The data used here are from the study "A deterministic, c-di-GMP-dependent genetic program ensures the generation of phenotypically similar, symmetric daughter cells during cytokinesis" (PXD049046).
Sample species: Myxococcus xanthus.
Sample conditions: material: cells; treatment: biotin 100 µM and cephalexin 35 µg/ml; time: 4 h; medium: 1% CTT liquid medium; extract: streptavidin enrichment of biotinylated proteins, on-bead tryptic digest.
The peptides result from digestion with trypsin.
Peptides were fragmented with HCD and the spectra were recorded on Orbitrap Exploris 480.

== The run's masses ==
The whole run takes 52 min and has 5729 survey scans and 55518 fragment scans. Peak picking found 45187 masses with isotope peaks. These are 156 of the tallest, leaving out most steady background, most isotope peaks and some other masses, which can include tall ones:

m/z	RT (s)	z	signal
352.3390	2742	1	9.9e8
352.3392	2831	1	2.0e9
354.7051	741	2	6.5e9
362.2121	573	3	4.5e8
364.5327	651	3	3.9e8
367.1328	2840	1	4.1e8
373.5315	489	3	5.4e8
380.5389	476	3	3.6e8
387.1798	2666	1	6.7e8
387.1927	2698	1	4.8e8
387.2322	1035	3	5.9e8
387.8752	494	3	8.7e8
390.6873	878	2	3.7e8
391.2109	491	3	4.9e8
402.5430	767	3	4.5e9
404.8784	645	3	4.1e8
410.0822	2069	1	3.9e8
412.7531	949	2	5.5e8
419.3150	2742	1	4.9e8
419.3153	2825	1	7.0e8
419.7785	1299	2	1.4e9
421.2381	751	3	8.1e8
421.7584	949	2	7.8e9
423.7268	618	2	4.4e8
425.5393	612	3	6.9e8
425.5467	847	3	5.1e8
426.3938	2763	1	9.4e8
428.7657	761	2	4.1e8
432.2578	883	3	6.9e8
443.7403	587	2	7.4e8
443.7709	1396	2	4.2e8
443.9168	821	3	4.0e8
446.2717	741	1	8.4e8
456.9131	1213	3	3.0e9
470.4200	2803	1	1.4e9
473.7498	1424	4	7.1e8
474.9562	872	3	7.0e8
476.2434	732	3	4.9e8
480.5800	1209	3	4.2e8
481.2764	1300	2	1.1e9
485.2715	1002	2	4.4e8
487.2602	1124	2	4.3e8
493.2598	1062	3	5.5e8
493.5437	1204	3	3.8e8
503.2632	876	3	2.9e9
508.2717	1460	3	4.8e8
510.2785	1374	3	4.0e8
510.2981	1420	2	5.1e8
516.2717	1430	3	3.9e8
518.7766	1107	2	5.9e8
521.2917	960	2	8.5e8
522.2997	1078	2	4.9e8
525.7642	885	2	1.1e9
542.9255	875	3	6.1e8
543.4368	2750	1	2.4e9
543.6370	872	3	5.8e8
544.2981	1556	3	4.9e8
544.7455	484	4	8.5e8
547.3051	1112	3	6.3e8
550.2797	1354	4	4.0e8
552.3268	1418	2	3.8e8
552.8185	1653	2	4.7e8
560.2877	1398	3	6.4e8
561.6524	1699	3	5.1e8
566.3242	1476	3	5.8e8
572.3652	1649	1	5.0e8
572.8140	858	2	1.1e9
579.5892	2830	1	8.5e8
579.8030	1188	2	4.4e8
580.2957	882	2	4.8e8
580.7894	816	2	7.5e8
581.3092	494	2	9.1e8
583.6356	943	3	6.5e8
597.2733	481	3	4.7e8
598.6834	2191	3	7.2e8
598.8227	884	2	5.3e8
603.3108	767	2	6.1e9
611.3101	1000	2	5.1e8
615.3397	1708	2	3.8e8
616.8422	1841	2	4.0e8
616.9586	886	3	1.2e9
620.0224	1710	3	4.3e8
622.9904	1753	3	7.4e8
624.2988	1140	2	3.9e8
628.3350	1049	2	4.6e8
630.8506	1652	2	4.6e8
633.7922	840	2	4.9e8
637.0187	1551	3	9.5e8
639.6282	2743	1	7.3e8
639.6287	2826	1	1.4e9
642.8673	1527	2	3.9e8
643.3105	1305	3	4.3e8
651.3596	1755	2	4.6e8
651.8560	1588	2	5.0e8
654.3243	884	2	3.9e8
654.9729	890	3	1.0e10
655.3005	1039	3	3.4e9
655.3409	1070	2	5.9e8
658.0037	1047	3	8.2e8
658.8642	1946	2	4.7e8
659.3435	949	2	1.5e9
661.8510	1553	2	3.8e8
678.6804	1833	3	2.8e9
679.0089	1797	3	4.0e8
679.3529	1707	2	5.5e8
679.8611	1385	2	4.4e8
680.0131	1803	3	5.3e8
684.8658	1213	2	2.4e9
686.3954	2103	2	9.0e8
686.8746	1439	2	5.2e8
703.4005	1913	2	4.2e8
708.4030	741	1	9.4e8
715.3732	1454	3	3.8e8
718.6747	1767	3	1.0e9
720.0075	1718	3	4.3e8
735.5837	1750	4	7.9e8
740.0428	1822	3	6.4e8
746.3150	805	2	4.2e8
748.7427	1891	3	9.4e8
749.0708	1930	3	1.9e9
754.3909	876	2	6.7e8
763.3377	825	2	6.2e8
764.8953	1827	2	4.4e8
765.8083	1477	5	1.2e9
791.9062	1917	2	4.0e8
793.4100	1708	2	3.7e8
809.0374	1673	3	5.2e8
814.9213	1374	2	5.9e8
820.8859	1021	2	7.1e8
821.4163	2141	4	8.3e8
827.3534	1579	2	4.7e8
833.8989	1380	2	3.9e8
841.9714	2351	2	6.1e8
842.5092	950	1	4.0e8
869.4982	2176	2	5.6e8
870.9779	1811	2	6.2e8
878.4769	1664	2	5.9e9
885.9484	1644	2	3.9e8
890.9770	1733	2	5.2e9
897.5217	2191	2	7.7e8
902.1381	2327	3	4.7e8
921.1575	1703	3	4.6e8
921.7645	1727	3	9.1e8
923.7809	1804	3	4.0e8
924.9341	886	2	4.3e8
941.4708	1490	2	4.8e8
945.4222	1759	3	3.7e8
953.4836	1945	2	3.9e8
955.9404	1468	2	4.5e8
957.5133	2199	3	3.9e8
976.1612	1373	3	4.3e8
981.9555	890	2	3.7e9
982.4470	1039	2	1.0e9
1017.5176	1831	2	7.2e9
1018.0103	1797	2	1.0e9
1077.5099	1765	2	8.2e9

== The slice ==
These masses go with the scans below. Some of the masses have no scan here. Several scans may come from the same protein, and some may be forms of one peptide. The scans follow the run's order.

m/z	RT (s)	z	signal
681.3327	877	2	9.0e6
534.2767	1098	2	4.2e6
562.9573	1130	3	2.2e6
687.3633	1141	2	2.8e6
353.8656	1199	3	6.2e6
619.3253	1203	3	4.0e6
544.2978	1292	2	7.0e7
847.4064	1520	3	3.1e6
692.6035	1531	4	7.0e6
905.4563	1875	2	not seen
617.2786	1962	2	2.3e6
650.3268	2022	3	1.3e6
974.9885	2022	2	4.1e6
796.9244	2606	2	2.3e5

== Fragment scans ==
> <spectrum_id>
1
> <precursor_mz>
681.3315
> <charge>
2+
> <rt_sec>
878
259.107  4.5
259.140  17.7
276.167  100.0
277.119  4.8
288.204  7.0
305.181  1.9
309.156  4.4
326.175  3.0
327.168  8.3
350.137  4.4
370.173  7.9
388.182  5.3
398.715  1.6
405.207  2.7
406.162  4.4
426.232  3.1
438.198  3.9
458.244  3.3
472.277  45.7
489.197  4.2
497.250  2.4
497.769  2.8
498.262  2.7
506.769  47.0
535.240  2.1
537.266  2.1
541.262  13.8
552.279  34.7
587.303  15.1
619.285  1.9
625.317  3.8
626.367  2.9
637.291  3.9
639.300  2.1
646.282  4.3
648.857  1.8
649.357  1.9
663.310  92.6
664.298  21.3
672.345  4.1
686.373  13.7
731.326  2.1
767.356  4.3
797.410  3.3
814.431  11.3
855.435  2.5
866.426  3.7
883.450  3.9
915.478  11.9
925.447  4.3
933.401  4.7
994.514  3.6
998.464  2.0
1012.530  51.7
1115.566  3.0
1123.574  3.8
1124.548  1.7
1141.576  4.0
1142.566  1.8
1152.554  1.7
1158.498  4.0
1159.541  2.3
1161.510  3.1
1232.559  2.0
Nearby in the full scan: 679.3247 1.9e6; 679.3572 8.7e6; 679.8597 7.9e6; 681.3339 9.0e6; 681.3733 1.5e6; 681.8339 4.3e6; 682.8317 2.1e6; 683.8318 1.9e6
Plausible peptides:
1) GYEPTQVDPEVK, 99%
Protein: PilZ domain-containing protein (MXAN_0029, Q1DGB1)
Fragment annotation: internal PTQ-18 = 309.16; internal PTQ = 327.17; b3 = 350.14; y7-18^2 = 398.72; internal PTQV = 426.23; y8^2 = 458.24; y4 = 472.28; y9-18^2 = 497.77; y9-17^2 = 498.26; y9^2 = 506.77; internal PTQVD = 541.26; y5 = 587.30; y6 = 686.37; y7-17 = 797.41; y7 = 814.43; y8 = 915.48; y9-18 = 994.51; y9 = 1012.53; y10-18 = 1123.57; y10-17 = 1124.55; y10 = 1141.58
Looks chimeric with: KAYGGAYDVMASK, charge 2, m/z 680.83; its peaks: y3 = 305.18; b9 = 925.45; y10 = 998.46; y12 = 1232.56

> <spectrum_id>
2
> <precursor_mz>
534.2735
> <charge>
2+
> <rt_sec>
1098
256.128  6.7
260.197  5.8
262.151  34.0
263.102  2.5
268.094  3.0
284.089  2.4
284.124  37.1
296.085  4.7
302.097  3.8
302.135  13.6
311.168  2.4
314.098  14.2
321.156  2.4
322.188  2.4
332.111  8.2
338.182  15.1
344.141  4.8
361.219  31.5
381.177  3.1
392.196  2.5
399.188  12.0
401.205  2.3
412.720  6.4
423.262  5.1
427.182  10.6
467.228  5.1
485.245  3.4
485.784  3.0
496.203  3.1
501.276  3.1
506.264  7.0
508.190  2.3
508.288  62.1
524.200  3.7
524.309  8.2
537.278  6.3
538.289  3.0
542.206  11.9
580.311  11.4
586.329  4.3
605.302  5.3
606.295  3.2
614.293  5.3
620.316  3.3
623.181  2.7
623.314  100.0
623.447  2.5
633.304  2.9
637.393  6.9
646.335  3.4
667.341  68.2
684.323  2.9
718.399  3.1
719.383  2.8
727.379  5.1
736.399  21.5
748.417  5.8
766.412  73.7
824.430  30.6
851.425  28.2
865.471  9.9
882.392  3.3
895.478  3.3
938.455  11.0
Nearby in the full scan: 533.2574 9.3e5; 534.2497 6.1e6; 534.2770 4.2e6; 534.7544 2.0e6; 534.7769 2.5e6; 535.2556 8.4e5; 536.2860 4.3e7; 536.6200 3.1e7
Plausible peptides:
1) DSVVSLEYR, 99%
Protein: Peptidyl-prolyl cis-trans isomerase (slyD, Q1D9P9)
Fragment annotation: b3-18 = 284.12; b3 = 302.14; y2-17 = 321.16; y2 = 338.18; b4 = 401.21; y3 = 467.23; y4 = 580.31; y5 = 667.34; y6 = 766.41; y7 = 865.47
Looks chimeric with: ESDLDFVSR, charge 2, m/z 534.25; its peaks: y2 = 262.15; b3 = 332.11; y3 = 361.22; y4 = 508.29; y5 = 623.31; y6 = 736.40; y7 = 851.43; y8 = 938.46

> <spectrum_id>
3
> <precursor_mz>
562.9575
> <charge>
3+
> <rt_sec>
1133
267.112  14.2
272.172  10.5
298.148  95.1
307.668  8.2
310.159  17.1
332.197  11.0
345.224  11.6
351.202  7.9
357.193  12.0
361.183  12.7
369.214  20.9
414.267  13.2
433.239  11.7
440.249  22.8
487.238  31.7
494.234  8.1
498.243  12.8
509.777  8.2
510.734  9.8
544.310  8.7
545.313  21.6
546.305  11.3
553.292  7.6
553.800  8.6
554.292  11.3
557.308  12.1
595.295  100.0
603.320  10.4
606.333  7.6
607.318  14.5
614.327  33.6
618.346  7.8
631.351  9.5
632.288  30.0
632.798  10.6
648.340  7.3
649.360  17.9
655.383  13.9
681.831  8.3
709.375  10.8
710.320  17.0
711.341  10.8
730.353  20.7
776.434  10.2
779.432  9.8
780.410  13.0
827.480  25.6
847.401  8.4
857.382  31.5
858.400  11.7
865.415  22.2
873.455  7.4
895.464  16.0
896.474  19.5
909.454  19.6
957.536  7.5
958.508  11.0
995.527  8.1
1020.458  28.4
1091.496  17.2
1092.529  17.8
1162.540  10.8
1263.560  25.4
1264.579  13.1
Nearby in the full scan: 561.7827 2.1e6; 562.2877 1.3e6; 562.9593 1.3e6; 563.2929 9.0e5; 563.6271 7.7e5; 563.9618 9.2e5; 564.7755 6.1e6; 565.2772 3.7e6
Plausible peptides:
1) KVPVTAAYFDPHEGR, 99%
Protein: PilZ domain-containing protein (MXAN_0029, Q1DGB1)
Fragment annotation: y5^2 = 298.15; y3 = 361.18; internal PVTA = 369.21; internal PVTAA = 440.25; y13^3 = 487.24; y4 = 498.24; y8^2 = 510.73; y5 = 595.30; y11^2 = 632.29; y12^2 = 681.83; y6 = 710.32; y13^2 = 730.35; y7 = 857.38; y8 = 1020.46; y9 = 1091.50; y10 = 1162.54; y11 = 1263.56

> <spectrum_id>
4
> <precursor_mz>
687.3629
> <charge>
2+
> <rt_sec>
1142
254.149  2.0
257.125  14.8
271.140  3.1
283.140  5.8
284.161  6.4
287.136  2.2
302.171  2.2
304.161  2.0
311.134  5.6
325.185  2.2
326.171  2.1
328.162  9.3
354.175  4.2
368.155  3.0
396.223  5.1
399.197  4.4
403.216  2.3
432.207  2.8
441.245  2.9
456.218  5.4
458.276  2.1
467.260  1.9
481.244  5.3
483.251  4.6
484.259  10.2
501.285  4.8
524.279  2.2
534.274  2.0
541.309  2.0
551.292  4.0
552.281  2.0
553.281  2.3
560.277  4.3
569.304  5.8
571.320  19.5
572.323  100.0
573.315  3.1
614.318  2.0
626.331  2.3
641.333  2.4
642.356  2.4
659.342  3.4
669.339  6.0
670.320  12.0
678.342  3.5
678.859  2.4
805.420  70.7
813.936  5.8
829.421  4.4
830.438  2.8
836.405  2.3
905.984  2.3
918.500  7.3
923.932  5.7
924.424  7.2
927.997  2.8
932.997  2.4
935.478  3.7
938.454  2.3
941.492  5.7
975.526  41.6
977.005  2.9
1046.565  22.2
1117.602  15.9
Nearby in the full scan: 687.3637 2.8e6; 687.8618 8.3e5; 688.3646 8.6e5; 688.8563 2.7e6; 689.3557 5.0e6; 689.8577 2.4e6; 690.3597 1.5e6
Plausible peptides:
1) GAQAAGLPAAYVER, 90%
Protein: Gamma-glutamylcyclotransferase (HNV28_26055, A0A7Y4IMA9)
Fragment annotation: b3 = 257.13; internal AQA = 271.14; y2-17 = 287.14; y2 = 304.16; b4-17 = 311.13; b4 = 328.16; b5 = 399.20; y7^2 = 403.22; b6 = 456.22; a7 = 541.31; b7-18 = 551.29; b7-17 = 552.28; b7 = 569.30; y7 = 805.42; y8 = 918.50; y9 = 975.53; y10 = 1046.57; y11 = 1117.60

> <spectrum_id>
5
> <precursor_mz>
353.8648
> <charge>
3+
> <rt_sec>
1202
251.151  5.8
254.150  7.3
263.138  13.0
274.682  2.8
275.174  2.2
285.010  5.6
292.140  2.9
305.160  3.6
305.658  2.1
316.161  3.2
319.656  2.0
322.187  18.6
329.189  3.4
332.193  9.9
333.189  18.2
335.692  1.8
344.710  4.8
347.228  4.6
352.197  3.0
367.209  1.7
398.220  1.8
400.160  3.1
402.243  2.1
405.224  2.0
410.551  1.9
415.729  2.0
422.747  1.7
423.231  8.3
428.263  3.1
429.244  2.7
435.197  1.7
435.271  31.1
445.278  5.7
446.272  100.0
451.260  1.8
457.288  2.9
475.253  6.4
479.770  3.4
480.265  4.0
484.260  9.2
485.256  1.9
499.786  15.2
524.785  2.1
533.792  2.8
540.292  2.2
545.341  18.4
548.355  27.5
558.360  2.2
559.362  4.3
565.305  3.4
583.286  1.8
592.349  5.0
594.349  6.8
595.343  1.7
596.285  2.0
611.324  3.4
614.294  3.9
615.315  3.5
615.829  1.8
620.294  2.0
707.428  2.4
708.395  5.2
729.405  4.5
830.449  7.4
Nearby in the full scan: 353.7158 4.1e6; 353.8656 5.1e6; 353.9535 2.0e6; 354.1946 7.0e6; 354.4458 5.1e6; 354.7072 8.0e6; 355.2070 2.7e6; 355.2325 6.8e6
Plausible peptides:
1) TLHFDVTVK, 90%
Protein: Peptidyl-prolyl cis-trans isomerase (slyD, Q1D9P9)
Fragment annotation: y3 = 347.23; b3 = 352.20; y7^2 = 423.23; y8^2 = 479.77; b5-18 = 596.29; b5 = 614.29; y6 = 708.40
Looks chimeric with: AIYVHTHFLGGAK, charge 4, m/z 354.20; its peaks: y4 = 332.19; y5 = 445.28; y6 = 592.35; y7 = 729.41; y8 = 830.45

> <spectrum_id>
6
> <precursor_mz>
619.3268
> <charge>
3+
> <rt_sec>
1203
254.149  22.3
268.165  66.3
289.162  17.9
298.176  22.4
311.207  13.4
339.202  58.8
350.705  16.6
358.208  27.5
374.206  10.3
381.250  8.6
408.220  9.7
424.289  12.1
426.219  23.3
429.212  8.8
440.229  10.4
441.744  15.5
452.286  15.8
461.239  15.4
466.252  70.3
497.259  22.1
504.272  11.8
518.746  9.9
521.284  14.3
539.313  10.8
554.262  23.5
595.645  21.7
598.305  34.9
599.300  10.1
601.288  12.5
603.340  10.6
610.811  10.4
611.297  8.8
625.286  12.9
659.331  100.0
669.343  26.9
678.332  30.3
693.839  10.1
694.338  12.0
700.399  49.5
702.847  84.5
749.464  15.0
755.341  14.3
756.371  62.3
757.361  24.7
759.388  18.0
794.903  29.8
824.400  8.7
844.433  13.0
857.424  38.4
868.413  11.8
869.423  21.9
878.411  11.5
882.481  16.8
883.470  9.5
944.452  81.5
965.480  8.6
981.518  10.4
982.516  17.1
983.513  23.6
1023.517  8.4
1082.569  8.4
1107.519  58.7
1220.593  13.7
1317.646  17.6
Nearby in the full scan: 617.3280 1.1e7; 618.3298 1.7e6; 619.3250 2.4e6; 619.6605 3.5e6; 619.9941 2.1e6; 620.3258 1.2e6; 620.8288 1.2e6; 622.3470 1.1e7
Plausible peptides:
1) APVAISPLYSTSATAHGGR, 99%
Protein: Organic hydroperoxide resistance protein (ohr, Q1DEK0)
Fragment annotation: b3 = 268.17; y3 = 289.16; internal ISP = 298.18; a4 = 311.21; b4 = 339.20; internal PLY = 374.21; internal PVAI = 381.25; a5 = 424.29; y4 = 426.22; y9^2 = 429.21; b5 = 452.29; internal SPLY = 461.24; y5 = 497.26; b6 = 539.31; y11^2 = 554.26; y18^3 = 595.65; y6 = 598.31; y12^2 = 610.81; y13^2 = 659.33; y7 = 669.34; y14-18^2 = 693.84; y14-17^2 = 694.34; y14^2 = 702.85; b8 = 749.46; y8 = 756.37; y15^2 = 759.39; y16^2 = 794.90; y17^2 = 844.43; y9 = 857.42; y10 = 944.45; b11-18 = 1082.57; y11 = 1107.52; y12 = 1220.59; y13 = 1317.65

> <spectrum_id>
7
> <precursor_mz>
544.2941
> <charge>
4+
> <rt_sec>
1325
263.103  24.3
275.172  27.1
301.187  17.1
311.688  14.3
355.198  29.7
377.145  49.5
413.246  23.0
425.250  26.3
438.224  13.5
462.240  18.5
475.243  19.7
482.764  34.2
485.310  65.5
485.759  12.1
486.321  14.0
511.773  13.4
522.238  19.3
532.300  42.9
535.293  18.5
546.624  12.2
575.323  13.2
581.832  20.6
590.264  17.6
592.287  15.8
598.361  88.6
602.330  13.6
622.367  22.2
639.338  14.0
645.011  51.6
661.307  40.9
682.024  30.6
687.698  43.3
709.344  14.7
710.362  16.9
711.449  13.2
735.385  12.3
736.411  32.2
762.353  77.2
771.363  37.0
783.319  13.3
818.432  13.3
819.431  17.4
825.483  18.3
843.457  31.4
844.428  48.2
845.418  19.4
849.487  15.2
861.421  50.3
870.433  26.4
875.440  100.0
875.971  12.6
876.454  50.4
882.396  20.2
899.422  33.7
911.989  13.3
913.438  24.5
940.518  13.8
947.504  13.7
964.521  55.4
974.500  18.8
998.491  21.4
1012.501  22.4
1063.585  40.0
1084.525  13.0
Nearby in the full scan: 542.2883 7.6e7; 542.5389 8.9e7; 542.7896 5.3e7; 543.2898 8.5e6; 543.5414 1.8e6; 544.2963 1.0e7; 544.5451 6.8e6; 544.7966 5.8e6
Plausible peptides:
1) IQEVRDDGVVVDLNHPLAGK, 99%
Protein: Peptidyl-prolyl cis-trans isomerase (slyD, Q1D9P9)
Fragment annotation: y3 = 275.17; y6^2 = 311.69; y10^3 = 355.20; y8^2 = 425.25; y9^2 = 482.76; y5 = 485.31; y10^2 = 532.30; y11^2 = 581.83; y6 = 622.37; y18^3 = 645.01; y19^3 = 687.70; y7 = 736.41; y8 = 849.49; b8 = 913.44; y9-17 = 947.50; y9 = 964.52; b9 = 1012.50; y10 = 1063.59
Looks chimeric with: VLLTADGGWR, charge 2, m/z 544.30; its peaks: y4 = 475.24; y5 = 590.26; y6 = 661.31; y7 = 762.35; y8 = 875.44

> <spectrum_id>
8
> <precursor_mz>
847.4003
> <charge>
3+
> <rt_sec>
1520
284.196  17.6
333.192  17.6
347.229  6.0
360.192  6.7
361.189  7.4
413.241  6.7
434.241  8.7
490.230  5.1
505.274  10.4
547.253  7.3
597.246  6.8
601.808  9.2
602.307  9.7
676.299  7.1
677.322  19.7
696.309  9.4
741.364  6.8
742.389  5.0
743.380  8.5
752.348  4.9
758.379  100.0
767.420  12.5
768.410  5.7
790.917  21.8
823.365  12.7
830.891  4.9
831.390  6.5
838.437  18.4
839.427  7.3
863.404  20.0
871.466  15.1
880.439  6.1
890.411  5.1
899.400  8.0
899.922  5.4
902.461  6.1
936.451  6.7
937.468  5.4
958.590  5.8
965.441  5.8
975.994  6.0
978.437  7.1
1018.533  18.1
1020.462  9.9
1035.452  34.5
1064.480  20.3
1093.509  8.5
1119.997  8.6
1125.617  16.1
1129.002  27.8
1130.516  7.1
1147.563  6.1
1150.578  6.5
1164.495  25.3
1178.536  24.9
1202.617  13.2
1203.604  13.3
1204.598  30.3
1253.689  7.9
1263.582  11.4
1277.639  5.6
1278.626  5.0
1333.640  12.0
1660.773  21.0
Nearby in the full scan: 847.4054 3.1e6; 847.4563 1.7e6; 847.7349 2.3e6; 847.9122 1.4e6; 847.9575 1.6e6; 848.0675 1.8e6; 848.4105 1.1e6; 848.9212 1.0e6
Plausible peptides:
1) ALVEAQMHPATQVEGDWGDATWK, 99%
Protein: PilZ domain-containing protein (MXAN_0029, Q1DGB1)
Fragment annotation: b3 = 284.20; y2 = 333.19; b4 = 413.24; y3 = 434.24; y4 = 505.27; y6 = 677.32; y12^2 = 696.31; b7 = 743.38; y15^2 = 830.89; y15^2 13C = 831.39; y7 = 863.40; b8 = 880.44; y16-18^2 = 890.41; y16^2 = 899.40; y8 = 978.44; y18-17^2 = 1020.46; y9 = 1035.45; y19^2 = 1064.48; y20-18^2 = 1120.00; y20^2 = 1129.00; y10 = 1164.50; y21^2 = 1178.54; y11 = 1263.58; b12 = 1277.64; y15 = 1660.77

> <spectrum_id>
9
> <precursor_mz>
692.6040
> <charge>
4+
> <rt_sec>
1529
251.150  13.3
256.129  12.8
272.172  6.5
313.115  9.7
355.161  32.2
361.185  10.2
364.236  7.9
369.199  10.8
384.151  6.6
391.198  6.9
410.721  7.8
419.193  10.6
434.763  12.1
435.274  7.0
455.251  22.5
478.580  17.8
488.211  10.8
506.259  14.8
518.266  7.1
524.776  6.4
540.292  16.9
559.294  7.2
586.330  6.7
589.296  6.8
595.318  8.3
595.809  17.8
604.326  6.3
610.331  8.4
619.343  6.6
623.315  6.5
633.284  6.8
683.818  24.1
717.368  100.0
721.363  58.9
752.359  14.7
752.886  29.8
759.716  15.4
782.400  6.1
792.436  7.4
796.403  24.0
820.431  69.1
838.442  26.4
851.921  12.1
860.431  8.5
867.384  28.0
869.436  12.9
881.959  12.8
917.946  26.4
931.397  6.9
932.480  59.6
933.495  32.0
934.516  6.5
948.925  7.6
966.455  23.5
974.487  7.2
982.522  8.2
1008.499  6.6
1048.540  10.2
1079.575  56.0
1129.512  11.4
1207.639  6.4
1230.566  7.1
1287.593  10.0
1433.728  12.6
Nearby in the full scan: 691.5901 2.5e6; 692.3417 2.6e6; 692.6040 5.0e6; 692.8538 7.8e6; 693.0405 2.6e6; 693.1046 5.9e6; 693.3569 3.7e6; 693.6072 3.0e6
Plausible peptides:
1) LHLGDGQVIDQSAPEQPLSYLHGHR, 99%
Protein: Peptidyl-prolyl cis-trans isomerase (slyD, Q1D9P9)
Fragment annotation: b2 = 251.15; internal SAP = 256.13; internal PEQ = 355.16; b7^2 = 361.19; b3 = 364.24; y3 = 369.20; b8^2 = 410.72; y12^3 = 478.58; y4 = 506.26; b10^2 = 524.78; y9^2 = 540.29; y10-18^2 = 595.32; y10-17^2 = 595.81; y10^2 = 604.33; y5 = 619.34; b12-18^2 = 623.32; y12^2 = 717.37; b7 = 721.36; y13^2 = 752.89; y6 = 782.40; a8 = 792.44; y14^2 = 796.40; b8 = 820.43; y15-17^2 = 851.92; y15^2 = 860.43; y7 = 869.44; y16^2 = 917.95; y17^2 = 974.49; y8 = 982.52; b10 = 1048.54; y9 = 1079.58; y10 = 1207.64; y12 = 1433.73

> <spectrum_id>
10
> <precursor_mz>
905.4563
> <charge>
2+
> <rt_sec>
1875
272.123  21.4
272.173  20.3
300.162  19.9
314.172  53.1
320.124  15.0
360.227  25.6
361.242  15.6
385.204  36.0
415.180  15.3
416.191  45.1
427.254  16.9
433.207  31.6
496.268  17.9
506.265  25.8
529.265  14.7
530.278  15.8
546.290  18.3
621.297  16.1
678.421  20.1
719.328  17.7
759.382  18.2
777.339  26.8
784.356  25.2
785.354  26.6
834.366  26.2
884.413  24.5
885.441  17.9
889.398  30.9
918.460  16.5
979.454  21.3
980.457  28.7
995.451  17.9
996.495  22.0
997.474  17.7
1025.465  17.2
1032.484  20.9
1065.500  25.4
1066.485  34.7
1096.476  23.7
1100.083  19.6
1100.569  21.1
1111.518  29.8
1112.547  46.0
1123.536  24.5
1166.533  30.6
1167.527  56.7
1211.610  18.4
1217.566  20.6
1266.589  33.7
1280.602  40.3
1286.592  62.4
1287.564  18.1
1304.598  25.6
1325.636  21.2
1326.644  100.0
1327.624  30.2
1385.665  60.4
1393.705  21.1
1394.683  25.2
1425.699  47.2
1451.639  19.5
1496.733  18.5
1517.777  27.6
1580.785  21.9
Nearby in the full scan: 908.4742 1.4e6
Plausible peptides:
1) LAEAVDVDLVYDFPSR as its M+1 isotope, 75%
Protein: Gamma-glutamylcyclotransferase (HNV28_26055, A0A7Y4IMA9), if the peptide is right
Fragment annotation: b3 = 314.17; b4 = 385.20; y4 = 506.27; y5 = 621.30; y6 = 784.36; y6 13C = 785.35; y8 = 996.50; y9 = 1111.52; y11 = 1325.64; y11 13C = 1326.64

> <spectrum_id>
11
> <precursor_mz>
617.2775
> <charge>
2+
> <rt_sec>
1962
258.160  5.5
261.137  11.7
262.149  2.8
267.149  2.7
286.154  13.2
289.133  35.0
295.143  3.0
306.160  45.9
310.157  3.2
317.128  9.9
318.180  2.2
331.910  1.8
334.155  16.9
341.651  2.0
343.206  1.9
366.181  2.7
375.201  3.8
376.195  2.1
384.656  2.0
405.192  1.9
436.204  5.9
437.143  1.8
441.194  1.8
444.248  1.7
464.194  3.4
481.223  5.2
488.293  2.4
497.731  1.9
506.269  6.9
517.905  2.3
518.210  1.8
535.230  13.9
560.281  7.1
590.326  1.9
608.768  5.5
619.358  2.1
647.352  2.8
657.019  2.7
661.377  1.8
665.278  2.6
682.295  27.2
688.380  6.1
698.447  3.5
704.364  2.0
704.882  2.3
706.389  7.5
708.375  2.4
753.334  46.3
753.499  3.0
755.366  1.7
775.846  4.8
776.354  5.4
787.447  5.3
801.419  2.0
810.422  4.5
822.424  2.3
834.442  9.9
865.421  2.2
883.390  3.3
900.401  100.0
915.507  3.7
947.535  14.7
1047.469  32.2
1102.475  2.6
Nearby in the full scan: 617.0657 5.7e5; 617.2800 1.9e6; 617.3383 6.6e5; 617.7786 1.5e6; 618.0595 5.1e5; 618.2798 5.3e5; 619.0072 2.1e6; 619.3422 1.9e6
Plausible peptides:
1) WFFAFC(+57.02)EAR, 99%
Protein: PilZ domain-containing protein (MXAN_0029, Q1DGB1)
Fragment annotation: internal FF-28 = 267.15; internal FF = 295.14; a2 = 306.16; b2 = 334.16; y5^2 = 341.65; internal FFA = 366.18; y3 = 375.20; b3 = 481.22; y4 = 535.23; precursor-17^2 = 608.77; y5 = 682.30; y6 = 753.33; y7 = 900.40; y8 = 1047.47

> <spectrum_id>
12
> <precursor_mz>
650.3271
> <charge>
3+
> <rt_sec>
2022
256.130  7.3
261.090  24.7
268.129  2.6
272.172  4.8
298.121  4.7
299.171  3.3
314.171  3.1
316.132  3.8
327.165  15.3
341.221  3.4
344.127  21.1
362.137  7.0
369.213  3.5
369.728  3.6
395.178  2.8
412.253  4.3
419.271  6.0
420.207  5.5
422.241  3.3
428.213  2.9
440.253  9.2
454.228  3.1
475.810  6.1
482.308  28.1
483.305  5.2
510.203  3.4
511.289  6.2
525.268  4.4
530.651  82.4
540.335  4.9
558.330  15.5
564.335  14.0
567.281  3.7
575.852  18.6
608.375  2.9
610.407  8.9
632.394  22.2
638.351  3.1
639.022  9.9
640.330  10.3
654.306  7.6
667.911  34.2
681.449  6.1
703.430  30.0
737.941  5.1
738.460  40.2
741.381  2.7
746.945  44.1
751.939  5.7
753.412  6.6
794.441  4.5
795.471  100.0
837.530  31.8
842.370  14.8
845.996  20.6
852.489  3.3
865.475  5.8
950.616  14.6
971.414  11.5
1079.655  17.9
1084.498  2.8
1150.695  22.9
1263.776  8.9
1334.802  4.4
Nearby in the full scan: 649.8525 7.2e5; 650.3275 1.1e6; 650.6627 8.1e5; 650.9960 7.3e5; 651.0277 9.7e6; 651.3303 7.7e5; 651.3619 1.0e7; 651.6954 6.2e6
Plausible peptides:
1) QIVPGLEGALEGMSFGESK, 90%
Protein: Peptidyl-prolyl cis-trans isomerase (slyD, Q1D9P9)
Fragment annotation: b3 = 341.22; y4 = 420.21; y5 = 567.28; b6 = 608.38; y6 = 654.31; b8 = 794.44; y8 = 842.37; b9 = 865.48; y9 = 971.41; y10 = 1084.50
Looks chimeric with: EMTPSAALAEIVGAKPLPR, charge 3, m/z 651.03; its peaks: b2 = 261.09; y2 = 272.17; b3 = 362.14; y4 = 482.31; y5 = 610.41; y7 = 738.46; y8 = 837.53; y9 = 950.62; y10 = 1079.66; y11 = 1150.70; y12 = 1263.78

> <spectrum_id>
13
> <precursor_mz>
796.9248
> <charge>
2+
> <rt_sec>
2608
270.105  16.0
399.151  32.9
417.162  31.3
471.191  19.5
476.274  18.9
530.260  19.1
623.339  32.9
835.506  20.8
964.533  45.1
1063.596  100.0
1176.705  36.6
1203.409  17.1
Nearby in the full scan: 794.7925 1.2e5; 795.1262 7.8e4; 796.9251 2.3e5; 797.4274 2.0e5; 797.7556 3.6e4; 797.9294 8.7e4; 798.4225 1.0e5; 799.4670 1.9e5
Plausible peptides:
1) ESAEIVELVFDTLK, 90%
Protein: Integration host factor subunit alpha (ihfA, Q9K4Q3)
Fragment annotation: b3-18 = 270.11; b4-18 = 399.15; b4 = 417.16; y4 = 476.27; y5 = 623.34; y7 = 835.51; y8 = 964.53; y9 = 1063.60; y10 = 1176.71

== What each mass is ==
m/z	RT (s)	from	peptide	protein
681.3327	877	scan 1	GYEPTQVDPEVK	PilZ domain-containing protein (Q1DGB1)
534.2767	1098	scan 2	DSVVSLEYR	slyD
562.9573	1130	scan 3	KVPVTAAYFDPHEGR	PilZ domain-containing protein (Q1DGB1)
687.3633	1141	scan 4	GAQAAGLPAAYVER	Gamma-glutamylcyclotransferase (A0A7Y4IMA9)
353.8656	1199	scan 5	TLHFDVTVK	slyD
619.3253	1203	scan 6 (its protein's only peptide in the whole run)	APVAISPLYSTSATAHGGR	ohr (rests on one peptide)
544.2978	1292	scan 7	IQEVRDDGVVVDLNHPLAGK	slyD
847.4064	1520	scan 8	ALVEAQMHPATQVEGDWGDATWK	PilZ domain-containing protein (Q1DGB1)
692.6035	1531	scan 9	LHLGDGQVIDQSAPEQPLSYLHGHR	slyD
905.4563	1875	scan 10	LAEAVDVDLVYDFPSR as its M+1 isotope (uncertain)	Gamma-glutamylcyclotransferase (A0A7Y4IMA9), if the peptide is right
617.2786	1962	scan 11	WFFAFC(+57.02)EAR	PilZ domain-containing protein (Q1DGB1)
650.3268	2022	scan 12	QIVPGLEGALEGMSFGESK	slyD
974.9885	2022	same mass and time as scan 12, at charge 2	QIVPGLEGALEGMSFGESK	slyD
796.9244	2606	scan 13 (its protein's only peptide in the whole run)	ESAEIVELVFDTLK	ihfA (rests on one peptide)

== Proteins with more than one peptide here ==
- Scans 1, 3, 8 and 11: 4 peptides of PilZ domain-containing protein (MXAN_0029, Q1DGB1). These scans cover residues 174-188, 343-365 and 457-477 of its 693 residues.
- Scans 2, 5, 7, 9 and 12: 5 peptides of Peptidyl-prolyl cis-trans isomerase (slyD, Q1D9P9). These scans cover residues 6-58 and 109-137 of its 161 residues.